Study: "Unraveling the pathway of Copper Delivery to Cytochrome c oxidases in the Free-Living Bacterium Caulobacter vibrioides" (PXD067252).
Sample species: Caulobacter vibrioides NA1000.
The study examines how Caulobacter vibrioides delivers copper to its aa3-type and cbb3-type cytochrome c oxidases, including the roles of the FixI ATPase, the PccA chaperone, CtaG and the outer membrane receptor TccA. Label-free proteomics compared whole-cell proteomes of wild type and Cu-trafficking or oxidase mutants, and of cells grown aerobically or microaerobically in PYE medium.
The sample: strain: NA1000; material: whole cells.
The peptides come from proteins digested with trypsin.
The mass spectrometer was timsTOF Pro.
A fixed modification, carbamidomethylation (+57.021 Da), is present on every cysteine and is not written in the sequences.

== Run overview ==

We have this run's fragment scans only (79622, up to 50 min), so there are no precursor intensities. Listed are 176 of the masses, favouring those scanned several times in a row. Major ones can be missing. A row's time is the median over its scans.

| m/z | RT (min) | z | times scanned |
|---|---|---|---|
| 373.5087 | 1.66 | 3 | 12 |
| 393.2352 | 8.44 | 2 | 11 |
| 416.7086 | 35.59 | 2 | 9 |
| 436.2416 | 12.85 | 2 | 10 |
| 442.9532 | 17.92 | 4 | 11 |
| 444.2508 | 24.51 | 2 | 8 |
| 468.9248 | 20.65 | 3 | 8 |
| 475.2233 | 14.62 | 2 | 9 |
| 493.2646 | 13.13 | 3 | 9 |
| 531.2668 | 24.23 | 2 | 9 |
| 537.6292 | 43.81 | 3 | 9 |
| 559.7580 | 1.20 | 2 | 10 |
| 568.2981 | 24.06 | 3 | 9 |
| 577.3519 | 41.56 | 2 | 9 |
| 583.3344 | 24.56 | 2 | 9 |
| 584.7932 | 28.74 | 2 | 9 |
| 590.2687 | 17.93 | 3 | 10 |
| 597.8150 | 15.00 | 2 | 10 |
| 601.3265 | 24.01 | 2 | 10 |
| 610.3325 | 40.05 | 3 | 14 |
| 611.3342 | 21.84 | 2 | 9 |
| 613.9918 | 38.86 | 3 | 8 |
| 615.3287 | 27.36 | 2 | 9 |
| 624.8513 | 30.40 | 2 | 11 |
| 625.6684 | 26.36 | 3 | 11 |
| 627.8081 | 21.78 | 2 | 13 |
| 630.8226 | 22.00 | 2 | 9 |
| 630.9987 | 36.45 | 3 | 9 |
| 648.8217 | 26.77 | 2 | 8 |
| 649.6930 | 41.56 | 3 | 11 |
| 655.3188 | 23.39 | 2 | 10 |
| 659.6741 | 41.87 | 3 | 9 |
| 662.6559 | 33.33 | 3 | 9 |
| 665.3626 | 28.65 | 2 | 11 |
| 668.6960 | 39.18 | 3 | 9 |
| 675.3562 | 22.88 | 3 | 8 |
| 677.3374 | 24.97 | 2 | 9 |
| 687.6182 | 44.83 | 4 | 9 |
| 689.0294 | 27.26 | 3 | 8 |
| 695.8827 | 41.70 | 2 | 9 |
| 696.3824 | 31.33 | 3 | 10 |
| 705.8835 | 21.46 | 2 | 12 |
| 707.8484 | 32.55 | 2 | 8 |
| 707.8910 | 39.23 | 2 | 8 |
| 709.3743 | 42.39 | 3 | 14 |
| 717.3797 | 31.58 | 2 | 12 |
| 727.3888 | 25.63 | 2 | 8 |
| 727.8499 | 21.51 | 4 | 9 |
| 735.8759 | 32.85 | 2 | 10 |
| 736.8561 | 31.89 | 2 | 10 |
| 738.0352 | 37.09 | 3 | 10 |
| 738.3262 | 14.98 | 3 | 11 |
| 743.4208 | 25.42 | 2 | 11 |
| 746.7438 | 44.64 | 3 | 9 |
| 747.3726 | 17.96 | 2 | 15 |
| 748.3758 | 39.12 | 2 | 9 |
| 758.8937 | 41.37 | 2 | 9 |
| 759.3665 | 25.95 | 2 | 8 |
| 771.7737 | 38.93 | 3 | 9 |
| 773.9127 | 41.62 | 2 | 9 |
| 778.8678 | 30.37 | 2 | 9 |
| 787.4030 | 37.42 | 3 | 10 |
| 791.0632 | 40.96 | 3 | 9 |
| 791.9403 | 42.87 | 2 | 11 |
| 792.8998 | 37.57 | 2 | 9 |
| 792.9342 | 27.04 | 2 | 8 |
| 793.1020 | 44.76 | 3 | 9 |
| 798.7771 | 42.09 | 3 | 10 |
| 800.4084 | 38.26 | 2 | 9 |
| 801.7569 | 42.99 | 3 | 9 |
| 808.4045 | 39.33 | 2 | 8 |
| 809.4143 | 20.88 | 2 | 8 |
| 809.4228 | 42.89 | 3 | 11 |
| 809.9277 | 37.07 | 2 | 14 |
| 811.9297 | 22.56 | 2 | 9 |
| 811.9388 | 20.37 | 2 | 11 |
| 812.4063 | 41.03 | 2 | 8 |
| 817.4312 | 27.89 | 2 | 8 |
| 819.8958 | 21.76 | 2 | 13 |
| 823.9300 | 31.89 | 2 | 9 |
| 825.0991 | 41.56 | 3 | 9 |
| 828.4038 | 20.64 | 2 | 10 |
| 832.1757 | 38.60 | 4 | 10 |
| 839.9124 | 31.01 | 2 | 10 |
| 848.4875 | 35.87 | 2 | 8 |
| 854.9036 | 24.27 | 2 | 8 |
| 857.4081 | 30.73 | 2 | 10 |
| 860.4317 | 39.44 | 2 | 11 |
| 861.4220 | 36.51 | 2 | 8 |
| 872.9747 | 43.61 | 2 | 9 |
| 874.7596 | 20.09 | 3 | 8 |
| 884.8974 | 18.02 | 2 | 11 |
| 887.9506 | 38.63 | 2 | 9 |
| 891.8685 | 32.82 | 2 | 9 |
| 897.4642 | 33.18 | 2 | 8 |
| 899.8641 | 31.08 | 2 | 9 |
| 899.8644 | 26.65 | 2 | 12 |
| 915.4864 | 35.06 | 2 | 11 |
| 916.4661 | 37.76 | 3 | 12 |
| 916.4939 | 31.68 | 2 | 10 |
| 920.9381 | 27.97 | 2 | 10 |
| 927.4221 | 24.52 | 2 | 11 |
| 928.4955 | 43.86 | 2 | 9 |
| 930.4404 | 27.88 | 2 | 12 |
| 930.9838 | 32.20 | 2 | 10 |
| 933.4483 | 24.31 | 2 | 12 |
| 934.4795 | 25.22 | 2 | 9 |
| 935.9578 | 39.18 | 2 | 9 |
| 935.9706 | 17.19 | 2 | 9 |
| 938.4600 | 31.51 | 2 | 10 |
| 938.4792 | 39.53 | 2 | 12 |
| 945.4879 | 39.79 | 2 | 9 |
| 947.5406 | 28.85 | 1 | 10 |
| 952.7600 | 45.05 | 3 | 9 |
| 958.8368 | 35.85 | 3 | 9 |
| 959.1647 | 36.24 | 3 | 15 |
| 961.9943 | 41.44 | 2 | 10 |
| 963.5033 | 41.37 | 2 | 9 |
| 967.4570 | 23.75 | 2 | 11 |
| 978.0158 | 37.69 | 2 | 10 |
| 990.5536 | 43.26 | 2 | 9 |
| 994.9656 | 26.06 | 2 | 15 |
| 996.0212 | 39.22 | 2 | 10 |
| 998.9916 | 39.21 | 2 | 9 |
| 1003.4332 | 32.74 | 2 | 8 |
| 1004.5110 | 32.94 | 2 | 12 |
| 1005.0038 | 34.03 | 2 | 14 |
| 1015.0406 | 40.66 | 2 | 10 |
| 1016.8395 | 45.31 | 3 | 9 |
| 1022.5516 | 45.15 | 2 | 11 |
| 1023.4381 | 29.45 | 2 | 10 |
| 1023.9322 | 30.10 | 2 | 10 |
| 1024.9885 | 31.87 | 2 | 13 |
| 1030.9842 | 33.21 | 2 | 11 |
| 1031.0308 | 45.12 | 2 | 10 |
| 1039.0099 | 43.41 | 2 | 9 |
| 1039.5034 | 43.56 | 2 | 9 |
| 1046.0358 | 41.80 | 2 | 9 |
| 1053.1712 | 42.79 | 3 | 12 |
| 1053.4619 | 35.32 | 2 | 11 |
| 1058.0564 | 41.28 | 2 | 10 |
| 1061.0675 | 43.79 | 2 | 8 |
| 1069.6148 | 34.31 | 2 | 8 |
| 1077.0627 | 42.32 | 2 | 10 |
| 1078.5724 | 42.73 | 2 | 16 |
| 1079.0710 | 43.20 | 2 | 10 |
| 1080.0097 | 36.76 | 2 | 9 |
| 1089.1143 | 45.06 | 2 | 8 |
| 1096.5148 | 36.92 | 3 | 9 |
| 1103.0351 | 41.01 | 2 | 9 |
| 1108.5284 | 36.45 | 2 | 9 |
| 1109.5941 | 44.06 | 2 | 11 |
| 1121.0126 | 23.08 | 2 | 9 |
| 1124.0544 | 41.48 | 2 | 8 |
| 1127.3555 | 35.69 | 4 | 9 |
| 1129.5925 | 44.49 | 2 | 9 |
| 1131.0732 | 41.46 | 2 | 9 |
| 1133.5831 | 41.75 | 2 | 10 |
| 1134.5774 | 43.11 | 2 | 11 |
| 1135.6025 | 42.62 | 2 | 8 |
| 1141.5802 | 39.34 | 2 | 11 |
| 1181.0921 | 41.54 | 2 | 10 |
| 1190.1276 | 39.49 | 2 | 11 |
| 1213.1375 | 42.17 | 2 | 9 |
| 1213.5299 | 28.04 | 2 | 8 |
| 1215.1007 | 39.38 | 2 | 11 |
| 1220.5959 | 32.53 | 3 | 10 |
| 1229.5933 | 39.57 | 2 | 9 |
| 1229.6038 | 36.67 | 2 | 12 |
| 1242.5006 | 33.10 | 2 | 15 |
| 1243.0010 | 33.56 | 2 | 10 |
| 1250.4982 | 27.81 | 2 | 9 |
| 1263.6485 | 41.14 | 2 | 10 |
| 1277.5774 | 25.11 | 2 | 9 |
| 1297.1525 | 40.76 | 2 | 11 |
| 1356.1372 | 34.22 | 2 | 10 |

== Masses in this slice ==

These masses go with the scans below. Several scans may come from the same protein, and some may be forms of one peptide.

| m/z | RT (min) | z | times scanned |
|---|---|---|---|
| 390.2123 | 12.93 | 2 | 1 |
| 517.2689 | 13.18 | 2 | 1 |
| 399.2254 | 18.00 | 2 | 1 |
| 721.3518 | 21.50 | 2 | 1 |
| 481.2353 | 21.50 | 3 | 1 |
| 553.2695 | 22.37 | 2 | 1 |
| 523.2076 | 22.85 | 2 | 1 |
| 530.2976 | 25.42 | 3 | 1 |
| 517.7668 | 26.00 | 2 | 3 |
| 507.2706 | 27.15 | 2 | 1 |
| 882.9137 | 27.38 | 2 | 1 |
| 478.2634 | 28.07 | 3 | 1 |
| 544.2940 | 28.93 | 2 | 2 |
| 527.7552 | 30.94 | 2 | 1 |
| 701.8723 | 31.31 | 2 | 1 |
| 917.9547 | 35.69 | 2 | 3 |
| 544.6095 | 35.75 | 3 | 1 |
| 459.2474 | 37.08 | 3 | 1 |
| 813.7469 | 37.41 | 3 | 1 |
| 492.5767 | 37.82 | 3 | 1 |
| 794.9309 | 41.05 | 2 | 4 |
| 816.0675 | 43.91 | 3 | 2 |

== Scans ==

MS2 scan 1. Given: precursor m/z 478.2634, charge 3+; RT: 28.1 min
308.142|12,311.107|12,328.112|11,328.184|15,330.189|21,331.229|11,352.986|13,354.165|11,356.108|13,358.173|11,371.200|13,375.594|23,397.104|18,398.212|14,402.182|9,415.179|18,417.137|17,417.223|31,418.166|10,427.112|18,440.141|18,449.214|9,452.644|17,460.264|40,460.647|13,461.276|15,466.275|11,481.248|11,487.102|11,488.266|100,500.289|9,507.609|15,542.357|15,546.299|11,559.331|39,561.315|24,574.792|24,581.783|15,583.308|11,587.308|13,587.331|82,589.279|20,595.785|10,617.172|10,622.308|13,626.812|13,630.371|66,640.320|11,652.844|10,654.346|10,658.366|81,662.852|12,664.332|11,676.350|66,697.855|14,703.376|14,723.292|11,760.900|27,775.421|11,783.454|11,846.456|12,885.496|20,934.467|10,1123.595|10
Fragment matches: y3 at 331.229, y5 at 561.315, y6 at 676.350, y7 at 775.421, y8 at 846.456, b3 at 417.223, b4 at 488.266, b5 at 587.331, b6 at 658.366, b11 2+ at 587.308, a4 at 460.264, a5 at 559.331, a6 at 630.371, int(AVDE) at 415.179
Suggested sequence: RPYAVAVDETALK, firm

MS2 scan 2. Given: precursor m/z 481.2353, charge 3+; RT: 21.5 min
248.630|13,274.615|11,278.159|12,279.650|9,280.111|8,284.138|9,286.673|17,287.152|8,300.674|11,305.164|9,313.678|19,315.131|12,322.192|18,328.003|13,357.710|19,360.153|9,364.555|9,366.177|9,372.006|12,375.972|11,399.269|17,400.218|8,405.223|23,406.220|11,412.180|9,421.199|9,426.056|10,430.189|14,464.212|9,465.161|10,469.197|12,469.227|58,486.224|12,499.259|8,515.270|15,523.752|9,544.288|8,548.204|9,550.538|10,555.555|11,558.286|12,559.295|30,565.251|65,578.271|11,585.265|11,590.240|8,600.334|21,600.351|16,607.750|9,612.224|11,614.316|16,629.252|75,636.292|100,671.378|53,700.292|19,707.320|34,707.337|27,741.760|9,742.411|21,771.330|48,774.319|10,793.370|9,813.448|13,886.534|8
Fragment matches: y3 at 469.227, y4 at 629.252, y4 2+ at 315.131, y5 at 700.292, y6 at 771.330, b5 at 600.334, b5 2+ at 300.674, b6 at 671.378, b7 at 742.411, b8 at 813.448, y3-CH4SO at 405.223, y4-NH3 at 612.224, y5-CH4SO at 636.292
Suggested sequence: KKDDLAAACFM(+15.99)R, good

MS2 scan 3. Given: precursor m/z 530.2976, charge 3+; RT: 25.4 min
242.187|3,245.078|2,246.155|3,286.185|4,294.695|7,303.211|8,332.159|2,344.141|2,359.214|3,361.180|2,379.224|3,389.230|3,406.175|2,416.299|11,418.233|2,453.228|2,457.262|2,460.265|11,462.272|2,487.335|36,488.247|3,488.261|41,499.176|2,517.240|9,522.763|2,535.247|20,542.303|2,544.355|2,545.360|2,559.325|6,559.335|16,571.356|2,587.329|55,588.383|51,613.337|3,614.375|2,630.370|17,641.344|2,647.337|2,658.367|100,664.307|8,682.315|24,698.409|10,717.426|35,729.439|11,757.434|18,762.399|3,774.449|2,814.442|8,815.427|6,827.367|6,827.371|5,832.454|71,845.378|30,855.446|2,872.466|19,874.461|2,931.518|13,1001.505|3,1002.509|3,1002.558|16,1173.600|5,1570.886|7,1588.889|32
Relative to scan 1, the neutral mass is about 156.10 Da heavier. Recurring here: that scan's b4, b5 and b6. Shifted by that mass: that scan's y3 to 487.335 (y4 here), y5 to 717.426 (y6 here), y6 to 832.454 (y7 here), y7 to 931.518 (y8 here), y8 to 1002.558 (y9 here).
Fragment matches: y2 at 303.211, y3 at 416.299, y4 at 487.335, y5 at 588.383, y5 2+ at 294.695, y6 at 717.426, y6 2+ at 359.214, y7 at 832.454, y8 at 931.518, y9 at 1002.558, b4 at 488.261, b5 at 587.329, b6 at 658.367, b7 at 757.434, b7 2+ at 379.224, b8 at 872.466, b9 at 1001.505, b11 at 1173.600, y2-NH3 at 286.185, y5-NH3 at 571.356, y7-H2O at 814.442, y7-NH3 at 815.427, y8-H2O 2+ at 457.262, b6-NH3 at 641.344, b8-NH3 at 855.446, a3 at 389.230, a4 at 460.265, a5 at 559.335, a6 at 630.370, a7 at 729.439, p at 1588.889, int(LK) at 242.187, int(DE) at 245.078, int(PYA) at 332.159, b9 iso1 at 1002.509
Suggested sequence: RPYAVAVDETALKR, firm
Apparently also in the isolation window: DVYFSSDAR (2+), giving y2 at 246.155, y3 at 361.180, y5 at 535.247, y6 at 682.315, y7 at 845.378

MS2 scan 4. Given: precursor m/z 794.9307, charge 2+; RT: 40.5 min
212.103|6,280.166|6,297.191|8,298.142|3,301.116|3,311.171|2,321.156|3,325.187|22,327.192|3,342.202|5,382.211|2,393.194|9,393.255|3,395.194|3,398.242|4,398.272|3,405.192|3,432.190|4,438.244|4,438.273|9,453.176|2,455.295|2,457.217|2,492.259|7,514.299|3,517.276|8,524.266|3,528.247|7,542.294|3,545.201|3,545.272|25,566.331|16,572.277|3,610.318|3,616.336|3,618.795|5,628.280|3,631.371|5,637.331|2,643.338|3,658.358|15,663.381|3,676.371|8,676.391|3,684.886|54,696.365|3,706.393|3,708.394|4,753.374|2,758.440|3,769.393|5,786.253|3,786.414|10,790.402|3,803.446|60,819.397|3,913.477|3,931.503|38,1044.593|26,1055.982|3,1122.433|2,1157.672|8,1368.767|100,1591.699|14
Fragment matches: y3 at 393.194, y4 at 492.259, y6 at 706.393, y7 at 803.446, y8 at 931.503, y9 at 1044.593, y10 at 1157.672, y12 at 1368.767, y12 2+ at 684.886, b4 at 432.190, b5 at 545.272, b6 at 658.358, b7 at 786.414, y12-NH3 2+ at 676.371, b5-NH3 at 528.247, b7-NH3 at 769.393, a5 at 517.276, int(PN) at 212.103, int(PNI) at 325.187, int(PNII) at 438.273, int(PNIIQ) at 566.331, int(PNIIQP) at 663.381
Suggested sequence: GYPNIIQPTLVMSR, firm

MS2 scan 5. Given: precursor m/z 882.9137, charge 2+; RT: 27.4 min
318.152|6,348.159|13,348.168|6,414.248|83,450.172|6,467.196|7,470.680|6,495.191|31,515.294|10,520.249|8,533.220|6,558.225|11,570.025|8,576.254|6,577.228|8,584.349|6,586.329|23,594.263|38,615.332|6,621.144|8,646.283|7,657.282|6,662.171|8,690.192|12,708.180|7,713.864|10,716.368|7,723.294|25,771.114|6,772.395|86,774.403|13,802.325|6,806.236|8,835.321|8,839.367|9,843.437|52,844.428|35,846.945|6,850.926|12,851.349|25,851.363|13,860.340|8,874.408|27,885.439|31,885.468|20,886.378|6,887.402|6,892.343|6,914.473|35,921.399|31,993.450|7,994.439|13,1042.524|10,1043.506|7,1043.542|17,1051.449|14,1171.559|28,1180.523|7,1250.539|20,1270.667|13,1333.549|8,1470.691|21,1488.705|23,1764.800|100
Fragment matches: y4 at 414.248, y5 at 515.294, y6 at 586.329, y8 at 772.395, y9 at 843.437, y10 at 914.473, y11 at 1042.524, y12 at 1171.559, y15 at 1488.705, b3 at 348.159, b4 at 495.191, b5 at 594.263, b6 at 723.294, b7 at 851.363, b9 at 993.450, b12 at 1250.539, y15-H2O at 1470.691, b5-H2O at 576.254, b13-H2O at 1333.549, a4 at 467.196, p-NH3 2+ at 874.408
Suggested sequence: FEAM(+15.99)VEQAAGEATPAAR, firm

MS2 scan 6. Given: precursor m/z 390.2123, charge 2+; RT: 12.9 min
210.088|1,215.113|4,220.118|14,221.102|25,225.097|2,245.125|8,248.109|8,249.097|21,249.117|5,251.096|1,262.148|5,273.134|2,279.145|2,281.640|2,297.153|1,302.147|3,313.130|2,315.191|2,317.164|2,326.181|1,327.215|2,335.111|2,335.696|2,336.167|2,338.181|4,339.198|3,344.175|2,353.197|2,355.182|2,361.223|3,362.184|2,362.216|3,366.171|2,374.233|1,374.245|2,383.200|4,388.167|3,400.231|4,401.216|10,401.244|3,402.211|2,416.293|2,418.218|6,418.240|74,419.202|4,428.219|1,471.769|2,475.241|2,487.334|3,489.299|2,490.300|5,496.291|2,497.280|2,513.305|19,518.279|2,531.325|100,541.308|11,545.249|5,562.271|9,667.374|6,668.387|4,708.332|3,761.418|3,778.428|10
Fragment matches: y2 at 262.148, y3 at 361.223, y4 at 418.240, y5 at 531.325, y6 at 668.387, b2 at 249.097, b3 at 362.184, b4 at 419.202, b5 at 518.279, y2-NH3 at 245.125, y4-H2O at 400.231, y4-NH3 at 401.216, y5-H2O at 513.305, y6-NH3 2+ at 326.181, b3-H2O at 344.175, a2 at 221.102
Suggested sequence: (-17.03)-QHLGVSR, firm

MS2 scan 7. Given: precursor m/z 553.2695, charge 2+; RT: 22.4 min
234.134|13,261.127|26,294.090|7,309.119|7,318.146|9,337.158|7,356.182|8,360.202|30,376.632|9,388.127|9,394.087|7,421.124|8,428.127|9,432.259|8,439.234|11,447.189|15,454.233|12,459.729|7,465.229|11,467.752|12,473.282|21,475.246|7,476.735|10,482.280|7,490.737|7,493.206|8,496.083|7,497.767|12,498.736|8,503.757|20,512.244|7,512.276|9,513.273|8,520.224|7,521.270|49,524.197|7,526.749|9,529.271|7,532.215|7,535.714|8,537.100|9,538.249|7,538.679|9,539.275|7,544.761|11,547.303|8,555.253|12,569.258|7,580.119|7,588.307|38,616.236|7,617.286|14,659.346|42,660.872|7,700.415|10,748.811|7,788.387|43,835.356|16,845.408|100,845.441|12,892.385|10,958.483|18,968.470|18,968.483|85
Fragment matches: y3 at 360.202, y4 at 473.282, y5 at 588.307, y6 at 659.346, y7 at 788.387, y8 at 845.408, y9 at 958.483, b2 at 261.127, b3 at 318.146, b4 at 447.189, b6-CH4SO at 569.258, p-CH4SO 2+ at 521.270, p-NH3 2+ at 544.761
Suggested sequence: M(+15.99)LGEADIGQR, firm

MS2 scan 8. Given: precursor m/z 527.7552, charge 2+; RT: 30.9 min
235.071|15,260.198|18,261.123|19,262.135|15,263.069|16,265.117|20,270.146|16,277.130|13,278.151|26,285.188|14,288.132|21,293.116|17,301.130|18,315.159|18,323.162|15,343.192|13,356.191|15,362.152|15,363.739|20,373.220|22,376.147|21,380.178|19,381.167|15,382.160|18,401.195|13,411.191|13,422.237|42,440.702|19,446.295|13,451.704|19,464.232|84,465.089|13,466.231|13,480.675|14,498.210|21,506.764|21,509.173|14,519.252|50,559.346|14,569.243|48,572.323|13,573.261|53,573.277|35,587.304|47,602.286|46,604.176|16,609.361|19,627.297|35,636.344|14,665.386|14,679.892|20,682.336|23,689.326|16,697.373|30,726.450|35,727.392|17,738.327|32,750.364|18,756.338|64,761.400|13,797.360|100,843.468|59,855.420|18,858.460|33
Fragment matches: y2 at 278.151, y3 at 464.232, y4 at 627.297, y5 at 756.338, y6 at 855.420, y2-NH3 at 261.123, y5-H2O at 738.327, b4-NH3 at 411.191, b5-H2O at 573.261, p-NH3 2+ at 519.252
Suggested sequence: QAVEYWMK, firm

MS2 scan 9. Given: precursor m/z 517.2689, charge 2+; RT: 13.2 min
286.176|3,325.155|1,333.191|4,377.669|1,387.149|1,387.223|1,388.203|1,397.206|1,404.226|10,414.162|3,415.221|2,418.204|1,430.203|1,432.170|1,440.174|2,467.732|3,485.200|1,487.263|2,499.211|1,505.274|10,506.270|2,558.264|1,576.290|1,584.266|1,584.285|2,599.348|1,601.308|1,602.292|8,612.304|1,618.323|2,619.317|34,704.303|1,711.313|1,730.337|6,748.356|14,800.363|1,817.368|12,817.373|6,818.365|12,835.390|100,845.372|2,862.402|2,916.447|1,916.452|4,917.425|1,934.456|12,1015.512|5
Fragment matches: y3 at 333.191, y4 at 404.226, y5 at 505.274, y6 at 619.317, y7 at 748.356, y8 at 835.390, y8 2+ at 418.204, y9 at 934.456, y9 2+ at 467.732, b3 at 286.176, b4 at 415.221, y5-H2O at 487.263, y6-H2O at 601.308, y6-NH3 at 602.292, y7-H2O at 730.337, y8-H2O at 817.373, y8-NH3 at 818.365, y9-H2O at 916.447, y9-NH3 at 917.425, b4-H2O at 397.206, b6-H2O at 612.304, a4 at 387.223, int(SENT) at 432.170
Suggested sequence: VVSENTATGR, firm

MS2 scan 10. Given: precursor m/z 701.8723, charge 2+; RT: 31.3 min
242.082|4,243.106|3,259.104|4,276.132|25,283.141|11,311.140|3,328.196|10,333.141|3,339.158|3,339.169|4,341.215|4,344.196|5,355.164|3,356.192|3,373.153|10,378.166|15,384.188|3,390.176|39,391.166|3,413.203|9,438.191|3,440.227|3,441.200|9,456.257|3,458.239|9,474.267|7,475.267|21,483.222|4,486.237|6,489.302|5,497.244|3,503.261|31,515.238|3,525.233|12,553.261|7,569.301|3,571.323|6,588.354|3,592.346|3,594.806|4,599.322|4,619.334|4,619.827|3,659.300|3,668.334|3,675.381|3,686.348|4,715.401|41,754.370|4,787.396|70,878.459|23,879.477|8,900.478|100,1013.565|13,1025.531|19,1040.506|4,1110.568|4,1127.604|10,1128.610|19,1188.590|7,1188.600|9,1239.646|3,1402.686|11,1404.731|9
Fragment matches: y4 at 474.267, y7 at 787.396, y8 at 900.478, y9 at 1013.565, y10 at 1127.604, b2 at 276.132, b3 at 390.176, b4 at 503.261, y3-H2O at 328.196, y4-H2O at 456.257, y10-NH3 at 1110.568, y11-H2O 2+ at 619.334, y11-NH3 2+ at 619.827, b2-NH3 at 259.104, b3-NH3 at 373.153, b4-NH3 at 486.237, b5-NH3 at 599.322, b6-NH3 at 686.348, b9-NH3 at 1040.506, a4 at 475.267, int(QNI) at 356.192, int(PEQQ) at 483.222
Suggested sequence: FQNILSPEQQAK, good
Apparently also in the isolation window: DVYFYPEDVKK (2+), giving b3 at 378.166, y4 at 489.302, b4 at 525.233, y6 at 715.401, y7 at 878.459, y8 at 1025.531, y9 at 1188.590

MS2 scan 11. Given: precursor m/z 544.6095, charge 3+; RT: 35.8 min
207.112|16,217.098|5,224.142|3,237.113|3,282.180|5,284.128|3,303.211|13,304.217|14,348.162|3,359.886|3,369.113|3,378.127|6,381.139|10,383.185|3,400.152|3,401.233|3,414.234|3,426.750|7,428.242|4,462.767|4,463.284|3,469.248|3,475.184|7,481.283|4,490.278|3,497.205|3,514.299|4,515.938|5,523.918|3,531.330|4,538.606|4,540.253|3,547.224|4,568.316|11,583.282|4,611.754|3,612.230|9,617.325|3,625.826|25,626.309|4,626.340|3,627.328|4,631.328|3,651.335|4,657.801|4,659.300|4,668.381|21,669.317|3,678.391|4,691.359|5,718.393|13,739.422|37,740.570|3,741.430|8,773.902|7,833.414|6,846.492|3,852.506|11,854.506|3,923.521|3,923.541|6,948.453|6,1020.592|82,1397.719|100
Fragment matches: y2 at 303.211, y4 at 531.330, y5 at 668.381, y6 at 739.422, y7 at 852.506, y7 2+ at 426.750, y8 at 923.541, y9 at 1020.592, y10 2+ at 568.316, y11 2+ at 625.826, y12 at 1397.719, b4 at 497.205, b5 at 612.230, y4-NH3 at 514.299, y11-NH3 2+ at 617.325, b2-H2O at 217.098, a2 at 207.112, p-H2O 3+ at 538.606, int(PAL) at 282.180, int(FDD) at 378.127, int(FDDP) at 475.184, int(PALAH) at 490.278
Suggested sequence: SFFDDPALAHLDKR, firm

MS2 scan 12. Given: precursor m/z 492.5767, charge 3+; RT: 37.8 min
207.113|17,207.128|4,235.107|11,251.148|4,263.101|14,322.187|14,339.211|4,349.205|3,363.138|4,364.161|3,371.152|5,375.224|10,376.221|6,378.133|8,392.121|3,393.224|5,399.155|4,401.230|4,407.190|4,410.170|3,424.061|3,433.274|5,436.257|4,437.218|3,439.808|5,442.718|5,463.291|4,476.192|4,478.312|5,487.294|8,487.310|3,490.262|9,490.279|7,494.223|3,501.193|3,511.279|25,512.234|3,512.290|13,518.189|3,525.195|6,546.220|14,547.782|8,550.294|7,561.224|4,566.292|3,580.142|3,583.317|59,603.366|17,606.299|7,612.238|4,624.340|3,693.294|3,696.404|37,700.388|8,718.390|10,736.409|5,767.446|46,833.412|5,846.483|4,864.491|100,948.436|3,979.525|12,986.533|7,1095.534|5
Against scan 11, the neutral mass is about 156.10 Da lighter. Recurring here: that scan's b5. Shifted by that mass: scan 11's y4 to 375.224 (y3 here), y5 to 512.290 (y4 here), y6 to 583.317 (y5 here), y7 to 696.404 (y6 here), y8 to 767.446 (y7 here).
Fragment matches: y3 at 375.224, y4 at 512.290, y5 at 583.317, y6 at 696.404, y7 at 767.446, y8 at 864.491, y9 at 979.525, y9 2+ at 490.262, y10 2+ at 547.782, b2 at 235.107, b5 at 612.238, y5-NH3 at 566.292, y8-H2O at 846.483, b3-H2O at 364.161, a2 at 207.113, int(HL) at 251.148, int(FD) at 263.101, int(LAH) at 322.187, int(ALAH) at 393.224, int(FFD) at 410.170, int(PALAH) at 490.279, int(FFDD) at 525.195, int(PALAHL) at 603.366
Suggested sequence: SFFDDPALAHLDK, firm

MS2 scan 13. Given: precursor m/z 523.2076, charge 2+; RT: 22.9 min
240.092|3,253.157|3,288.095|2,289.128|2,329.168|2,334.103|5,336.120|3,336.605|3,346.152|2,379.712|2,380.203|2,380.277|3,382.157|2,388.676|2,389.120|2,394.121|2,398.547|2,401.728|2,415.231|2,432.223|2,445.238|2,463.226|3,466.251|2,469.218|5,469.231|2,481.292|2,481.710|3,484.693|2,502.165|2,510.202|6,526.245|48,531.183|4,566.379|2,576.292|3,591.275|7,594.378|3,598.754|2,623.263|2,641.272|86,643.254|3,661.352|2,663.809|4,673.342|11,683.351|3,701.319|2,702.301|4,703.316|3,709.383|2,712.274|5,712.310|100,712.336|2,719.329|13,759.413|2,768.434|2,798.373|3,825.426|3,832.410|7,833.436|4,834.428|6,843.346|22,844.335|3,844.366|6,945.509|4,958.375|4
Fragment matches: y3 at 469.218, y4 at 526.245, y5 at 641.272, y6 at 712.310, y7 at 843.346, y8 at 958.375, b3 at 334.103, y2-NH3 at 289.128, y5-H2O at 623.263, b5-H2O at 502.165, int(DGY) at 336.120
Suggested sequence: SDMADGYMR, firm

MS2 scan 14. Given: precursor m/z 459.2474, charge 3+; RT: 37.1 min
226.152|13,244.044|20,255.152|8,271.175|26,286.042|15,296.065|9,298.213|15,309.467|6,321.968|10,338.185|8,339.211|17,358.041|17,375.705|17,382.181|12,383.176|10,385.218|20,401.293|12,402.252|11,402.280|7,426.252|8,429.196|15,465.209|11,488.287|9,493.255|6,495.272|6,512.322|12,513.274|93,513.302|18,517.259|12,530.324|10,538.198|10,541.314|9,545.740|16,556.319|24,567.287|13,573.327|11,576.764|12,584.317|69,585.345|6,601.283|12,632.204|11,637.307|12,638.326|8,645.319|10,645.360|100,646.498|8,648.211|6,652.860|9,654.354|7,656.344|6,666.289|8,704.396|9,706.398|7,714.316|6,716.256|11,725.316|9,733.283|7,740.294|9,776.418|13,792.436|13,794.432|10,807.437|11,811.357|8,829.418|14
Fragment matches: y3 at 401.293, y4 at 530.324, y5 at 645.360, y6 at 792.436, b3 at 385.218, b4 at 513.274, b5 at 584.317, y2-NH3 at 271.175, y4-H2O at 512.322, y4-NH3 at 513.302, b4-H2O at 495.272, b5-NH3 at 567.287, a5 at 556.319
Suggested sequence: RLDQAFDEIIR, firm

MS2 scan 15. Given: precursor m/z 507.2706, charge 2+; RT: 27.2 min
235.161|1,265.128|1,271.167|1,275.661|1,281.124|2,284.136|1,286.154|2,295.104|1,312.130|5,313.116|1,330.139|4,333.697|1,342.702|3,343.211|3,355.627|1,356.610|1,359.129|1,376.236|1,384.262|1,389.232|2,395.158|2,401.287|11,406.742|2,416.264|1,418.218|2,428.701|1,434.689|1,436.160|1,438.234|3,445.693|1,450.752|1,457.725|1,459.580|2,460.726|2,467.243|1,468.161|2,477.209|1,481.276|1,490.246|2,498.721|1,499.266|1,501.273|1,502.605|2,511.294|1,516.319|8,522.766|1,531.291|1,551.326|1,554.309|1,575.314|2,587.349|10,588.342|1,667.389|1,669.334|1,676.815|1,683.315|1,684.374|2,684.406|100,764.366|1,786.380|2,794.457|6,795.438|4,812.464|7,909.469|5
Fragment matches: y3 at 401.287, y4 at 516.319, y5 at 587.349, y6 at 684.406, y6 2+ at 342.702, y7 at 812.464, y7 2+ at 406.742, b3 at 330.139, y3-NH3 at 384.262, y6-NH3 at 667.389, y6-H2O 2+ at 333.697, y7-H2O at 794.457, y7-NH3 at 795.438, b3-H2O at 312.130, b3-NH3 at 313.116
Suggested sequence: NSQPADLLR, firm

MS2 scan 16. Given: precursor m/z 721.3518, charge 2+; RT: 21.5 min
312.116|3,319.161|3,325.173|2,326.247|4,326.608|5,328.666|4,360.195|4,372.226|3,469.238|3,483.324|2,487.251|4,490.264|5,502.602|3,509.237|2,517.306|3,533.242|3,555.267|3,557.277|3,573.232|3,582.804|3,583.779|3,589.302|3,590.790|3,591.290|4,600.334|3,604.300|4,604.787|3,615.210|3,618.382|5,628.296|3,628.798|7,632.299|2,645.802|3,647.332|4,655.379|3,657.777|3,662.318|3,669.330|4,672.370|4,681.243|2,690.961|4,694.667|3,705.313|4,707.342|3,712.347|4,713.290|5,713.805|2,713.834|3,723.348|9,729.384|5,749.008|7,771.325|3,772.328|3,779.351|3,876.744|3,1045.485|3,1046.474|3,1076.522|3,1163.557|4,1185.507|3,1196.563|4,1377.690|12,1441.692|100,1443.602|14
Fragment matches: y6 at 771.325, y10 at 1185.507, b3 at 372.226, b4 at 487.251, b5 at 600.334, b4-H2O at 469.238, p-H2O 2+ at 712.347, p at 1441.692
Suggested sequence: KKDDLAAACFM(+15.99)R, good

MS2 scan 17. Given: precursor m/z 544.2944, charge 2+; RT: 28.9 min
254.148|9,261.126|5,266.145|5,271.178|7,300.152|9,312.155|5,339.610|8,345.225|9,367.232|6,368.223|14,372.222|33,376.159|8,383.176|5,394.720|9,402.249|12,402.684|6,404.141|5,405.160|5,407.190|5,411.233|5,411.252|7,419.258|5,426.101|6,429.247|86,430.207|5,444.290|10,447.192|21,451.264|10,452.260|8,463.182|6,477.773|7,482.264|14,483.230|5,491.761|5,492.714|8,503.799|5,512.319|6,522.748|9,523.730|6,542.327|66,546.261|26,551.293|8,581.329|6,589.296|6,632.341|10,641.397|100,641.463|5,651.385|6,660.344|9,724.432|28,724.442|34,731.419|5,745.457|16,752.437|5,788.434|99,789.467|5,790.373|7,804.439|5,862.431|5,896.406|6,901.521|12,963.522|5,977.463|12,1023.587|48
Fragment matches: y4 at 372.222, y5 at 429.247, y6 at 542.327, y7 at 641.397, y8 at 788.434, y8 2+ at 394.720, y9 at 901.521, y9 2+ at 451.264, b3 at 300.152, b4 at 447.192, b5 at 546.261, y8-CH4SO at 724.432, b5-CH4SO at 482.264, int(IM(+15.99)) at 261.126, int(VLGP) at 367.232
Suggested sequence: ADIM(+15.99)VLGPGAK, firm

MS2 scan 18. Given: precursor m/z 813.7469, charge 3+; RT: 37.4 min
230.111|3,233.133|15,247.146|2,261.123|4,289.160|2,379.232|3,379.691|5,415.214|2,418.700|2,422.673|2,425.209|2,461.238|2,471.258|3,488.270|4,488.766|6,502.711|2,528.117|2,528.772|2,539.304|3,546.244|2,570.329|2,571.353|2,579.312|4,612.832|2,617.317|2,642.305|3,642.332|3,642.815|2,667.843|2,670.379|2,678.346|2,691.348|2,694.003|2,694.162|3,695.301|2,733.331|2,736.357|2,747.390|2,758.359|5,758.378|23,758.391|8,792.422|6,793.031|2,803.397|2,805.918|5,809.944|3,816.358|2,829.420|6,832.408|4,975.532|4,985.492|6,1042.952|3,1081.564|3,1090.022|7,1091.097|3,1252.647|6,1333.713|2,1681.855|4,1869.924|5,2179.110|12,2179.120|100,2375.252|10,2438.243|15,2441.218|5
Fragment matches: y3 at 289.160, y8 at 758.378, y8 2+ at 379.691, y9 at 829.420, y9 2+ at 415.214, y11 2+ at 528.772, y18 at 1869.924, y21 at 2179.110, b2 at 261.123, b4 at 471.258, b5 at 570.329, b14 2+ at 805.918, b15 at 1681.855, a2 at 233.133
Suggested sequence: M(+15.99)IPLVYSHPEVTQVAPLDGSGGR, good

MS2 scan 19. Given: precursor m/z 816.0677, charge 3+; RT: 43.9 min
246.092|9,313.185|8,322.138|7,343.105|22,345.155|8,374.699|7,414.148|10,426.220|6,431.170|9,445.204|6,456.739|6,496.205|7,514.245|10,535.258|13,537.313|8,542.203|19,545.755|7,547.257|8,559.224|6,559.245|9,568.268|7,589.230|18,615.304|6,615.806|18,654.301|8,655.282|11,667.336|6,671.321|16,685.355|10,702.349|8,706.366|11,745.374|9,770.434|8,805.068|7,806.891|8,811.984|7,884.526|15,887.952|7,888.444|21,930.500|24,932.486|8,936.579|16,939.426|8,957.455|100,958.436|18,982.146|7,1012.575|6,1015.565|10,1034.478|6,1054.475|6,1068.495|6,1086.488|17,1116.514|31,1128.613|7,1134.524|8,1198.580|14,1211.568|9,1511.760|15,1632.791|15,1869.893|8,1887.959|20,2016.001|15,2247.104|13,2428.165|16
Fragment matches: y3 at 426.220, y6 at 745.374, y8 at 957.455, y9 at 1086.488, y15 2+ at 887.952, y16 at 1887.959, y17 at 2016.001, y19 at 2247.104, b4 at 431.170, b5 at 559.224, b10 at 1134.524, y9-H2O at 1068.495, b3-NH3 at 343.105, b4-NH3 at 414.148, b5-NH3 at 542.203, b6-H2O at 654.301, b6-NH3 at 655.282, b10-H2O at 1116.514, int(AQL) at 313.185
Suggested sequence: QACAQLFDVTLLEPDTAFHNR, good

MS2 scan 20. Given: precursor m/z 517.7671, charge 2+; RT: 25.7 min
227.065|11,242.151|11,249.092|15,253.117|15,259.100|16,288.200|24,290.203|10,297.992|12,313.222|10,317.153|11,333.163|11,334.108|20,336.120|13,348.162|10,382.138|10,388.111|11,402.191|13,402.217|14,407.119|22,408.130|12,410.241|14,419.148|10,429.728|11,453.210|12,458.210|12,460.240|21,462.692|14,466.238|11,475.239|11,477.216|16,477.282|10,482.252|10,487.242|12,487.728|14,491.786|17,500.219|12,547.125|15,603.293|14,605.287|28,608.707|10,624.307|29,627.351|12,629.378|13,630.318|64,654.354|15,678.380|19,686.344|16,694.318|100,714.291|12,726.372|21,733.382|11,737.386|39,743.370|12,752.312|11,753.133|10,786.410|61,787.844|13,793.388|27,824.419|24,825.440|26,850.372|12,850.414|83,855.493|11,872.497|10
Fragment matches: y2 at 288.200, y6 at 694.318, y7 at 793.388, y8 at 850.414, y9 2+ at 482.252, b3 at 242.151, y6-CH4SO at 630.318, y8-CH4SO at 786.410, b5-H2O at 410.241
Suggested sequence: ALGVSM(+15.99)GDLR, firm

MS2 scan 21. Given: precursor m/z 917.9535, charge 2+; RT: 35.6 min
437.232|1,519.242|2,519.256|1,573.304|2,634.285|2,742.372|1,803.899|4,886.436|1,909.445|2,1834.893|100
Fragment matches: y4 at 519.256, y5 at 634.285, y9 2+ at 573.304, y13 2+ at 803.899, y7-NH3 at 886.436, p-NH3 2+ at 909.445, p at 1834.893
Suggested sequence: LDQAFDEIIRDQSER, good

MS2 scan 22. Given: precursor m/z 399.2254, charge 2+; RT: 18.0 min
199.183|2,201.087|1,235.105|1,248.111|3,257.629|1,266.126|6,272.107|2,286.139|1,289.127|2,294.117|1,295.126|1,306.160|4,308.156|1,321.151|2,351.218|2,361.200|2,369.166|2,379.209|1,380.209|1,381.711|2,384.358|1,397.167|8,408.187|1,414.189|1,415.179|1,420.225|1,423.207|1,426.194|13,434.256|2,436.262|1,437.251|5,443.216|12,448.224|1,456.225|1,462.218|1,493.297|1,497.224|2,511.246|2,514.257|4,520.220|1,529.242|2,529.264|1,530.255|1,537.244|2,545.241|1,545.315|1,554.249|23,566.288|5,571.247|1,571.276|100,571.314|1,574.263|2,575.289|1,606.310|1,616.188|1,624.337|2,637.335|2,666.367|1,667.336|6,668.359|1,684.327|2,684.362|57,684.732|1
Fragment matches: y2 at 306.160, y3 at 443.216, y4 at 514.257, y4 2+ at 257.629, y5 at 571.276, y5 2+ at 286.139, y6 at 684.362, y3-NH3 at 426.194, y4-NH3 at 497.224, y5-NH3 at 554.249, y6-NH3 at 667.336, a2 at 199.183, int(GAH) at 266.126, int(LGAH) at 379.209, int(GAHM) at 397.167
Suggested sequence: ILGAHMR, firm

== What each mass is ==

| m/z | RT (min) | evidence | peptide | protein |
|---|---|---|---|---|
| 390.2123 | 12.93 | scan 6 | (-17.03)-QHLGVSR | FeaR-family transcriptional regulator (A0A0H3C670) |
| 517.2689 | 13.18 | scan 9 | VVSENTATGR | FeaR-family transcriptional regulator (A0A0H3C670) |
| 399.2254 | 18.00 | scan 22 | ILGAHMR | FeaR-family transcriptional regulator (A0A0H3C670) |
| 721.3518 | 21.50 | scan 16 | KKDDLAAACFM(+15.99)R | TetR-family transcriptional regulator (A0A0H3CCR9) |
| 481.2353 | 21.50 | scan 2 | KKDDLAAACFM(+15.99)R | TetR-family transcriptional regulator (A0A0H3CCR9) |
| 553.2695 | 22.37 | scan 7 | M(+15.99)LGEADIGQR | ABC3 transporter permease C-terminal domain-containing protein (Q9A6K3) |
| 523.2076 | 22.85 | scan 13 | SDMADGYMR | TetR-family transcriptional regulator (A0A0H3CCR9) |
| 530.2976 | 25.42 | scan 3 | RPYAVAVDETALKR | ABC3 transporter permease C-terminal domain-containing protein (Q9A6K3) |
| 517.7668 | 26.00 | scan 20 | ALGVSM(+15.99)GDLR | ABC3 transporter permease C-terminal domain-containing protein (Q9A6K3) |
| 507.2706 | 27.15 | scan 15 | NSQPADLLR | ABC3 transporter permease C-terminal domain-containing protein (Q9A6K3) |
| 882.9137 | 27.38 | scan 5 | FEAM(+15.99)VEQAAGEATPAAR | TetR-family transcriptional regulator (A0A0H3CCR9) |
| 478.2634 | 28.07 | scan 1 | RPYAVAVDETALK | ABC3 transporter permease C-terminal domain-containing protein (Q9A6K3) |
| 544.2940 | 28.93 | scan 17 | ADIM(+15.99)VLGPGAK | ABC3 transporter permease C-terminal domain-containing protein (Q9A6K3) |
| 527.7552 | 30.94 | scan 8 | QAVEYWMK | DUF3606 domain-containing protein (A0A0H3C5V9) |
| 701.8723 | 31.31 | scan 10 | FQNILSPEQQAK | ABC3 transporter permease C-terminal domain-containing protein (Q9A6K3) |
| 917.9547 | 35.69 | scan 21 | LDQAFDEIIRDQSER | FeaR-family transcriptional regulator (A0A0H3C670) |
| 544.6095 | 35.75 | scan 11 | SFFDDPALAHLDKR | TetR-family transcriptional regulator (A0A0H3CCR9) |
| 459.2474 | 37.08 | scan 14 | RLDQAFDEIIR | FeaR-family transcriptional regulator (A0A0H3C670) |
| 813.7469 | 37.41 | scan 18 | M(+15.99)IPLVYSHPEVTQVAPLDGSGGR | ABC3 transporter permease C-terminal domain-containing protein (Q9A6K3) |
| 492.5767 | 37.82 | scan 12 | SFFDDPALAHLDK | TetR-family transcriptional regulator (A0A0H3CCR9) |
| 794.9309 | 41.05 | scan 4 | GYPNIIQPTLVMSR | ABC3 transporter permease C-terminal domain-containing protein (Q9A6K3) |
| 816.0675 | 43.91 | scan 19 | QACAQLFDVTLLEPDTAFHNR | FeaR-family transcriptional regulator (A0A0H3C670) |

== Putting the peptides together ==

- Scans 1, 3, 4, 7, 10, 15, 17, 18 and 20: 9 peptides of ABC3 transporter permease C-terminal domain-containing protein (CC_2090, Q9A6K3). These scans cover residues 121-131, 144-178, 232-245, 269-282, 287-296, 386-395 and 462-470 of its 470 residues.
- Scans 2, 5, 11, 12, 13 and 16: 5 peptides of TetR-family transcriptional regulator (CCNA_03296, A0A0H3CCR9). These scans cover residues 62-73, 78-94, 147-160 and 337-345 of its 411 residues.
- Scans 6, 9, 14, 19, 21 and 22: 6 peptides of FeaR-family transcriptional regulator (CCNA_00750, A0A0H3C670). These scans cover residues 27-47, 151-167, 238-244 and 265-280 of its 342 residues.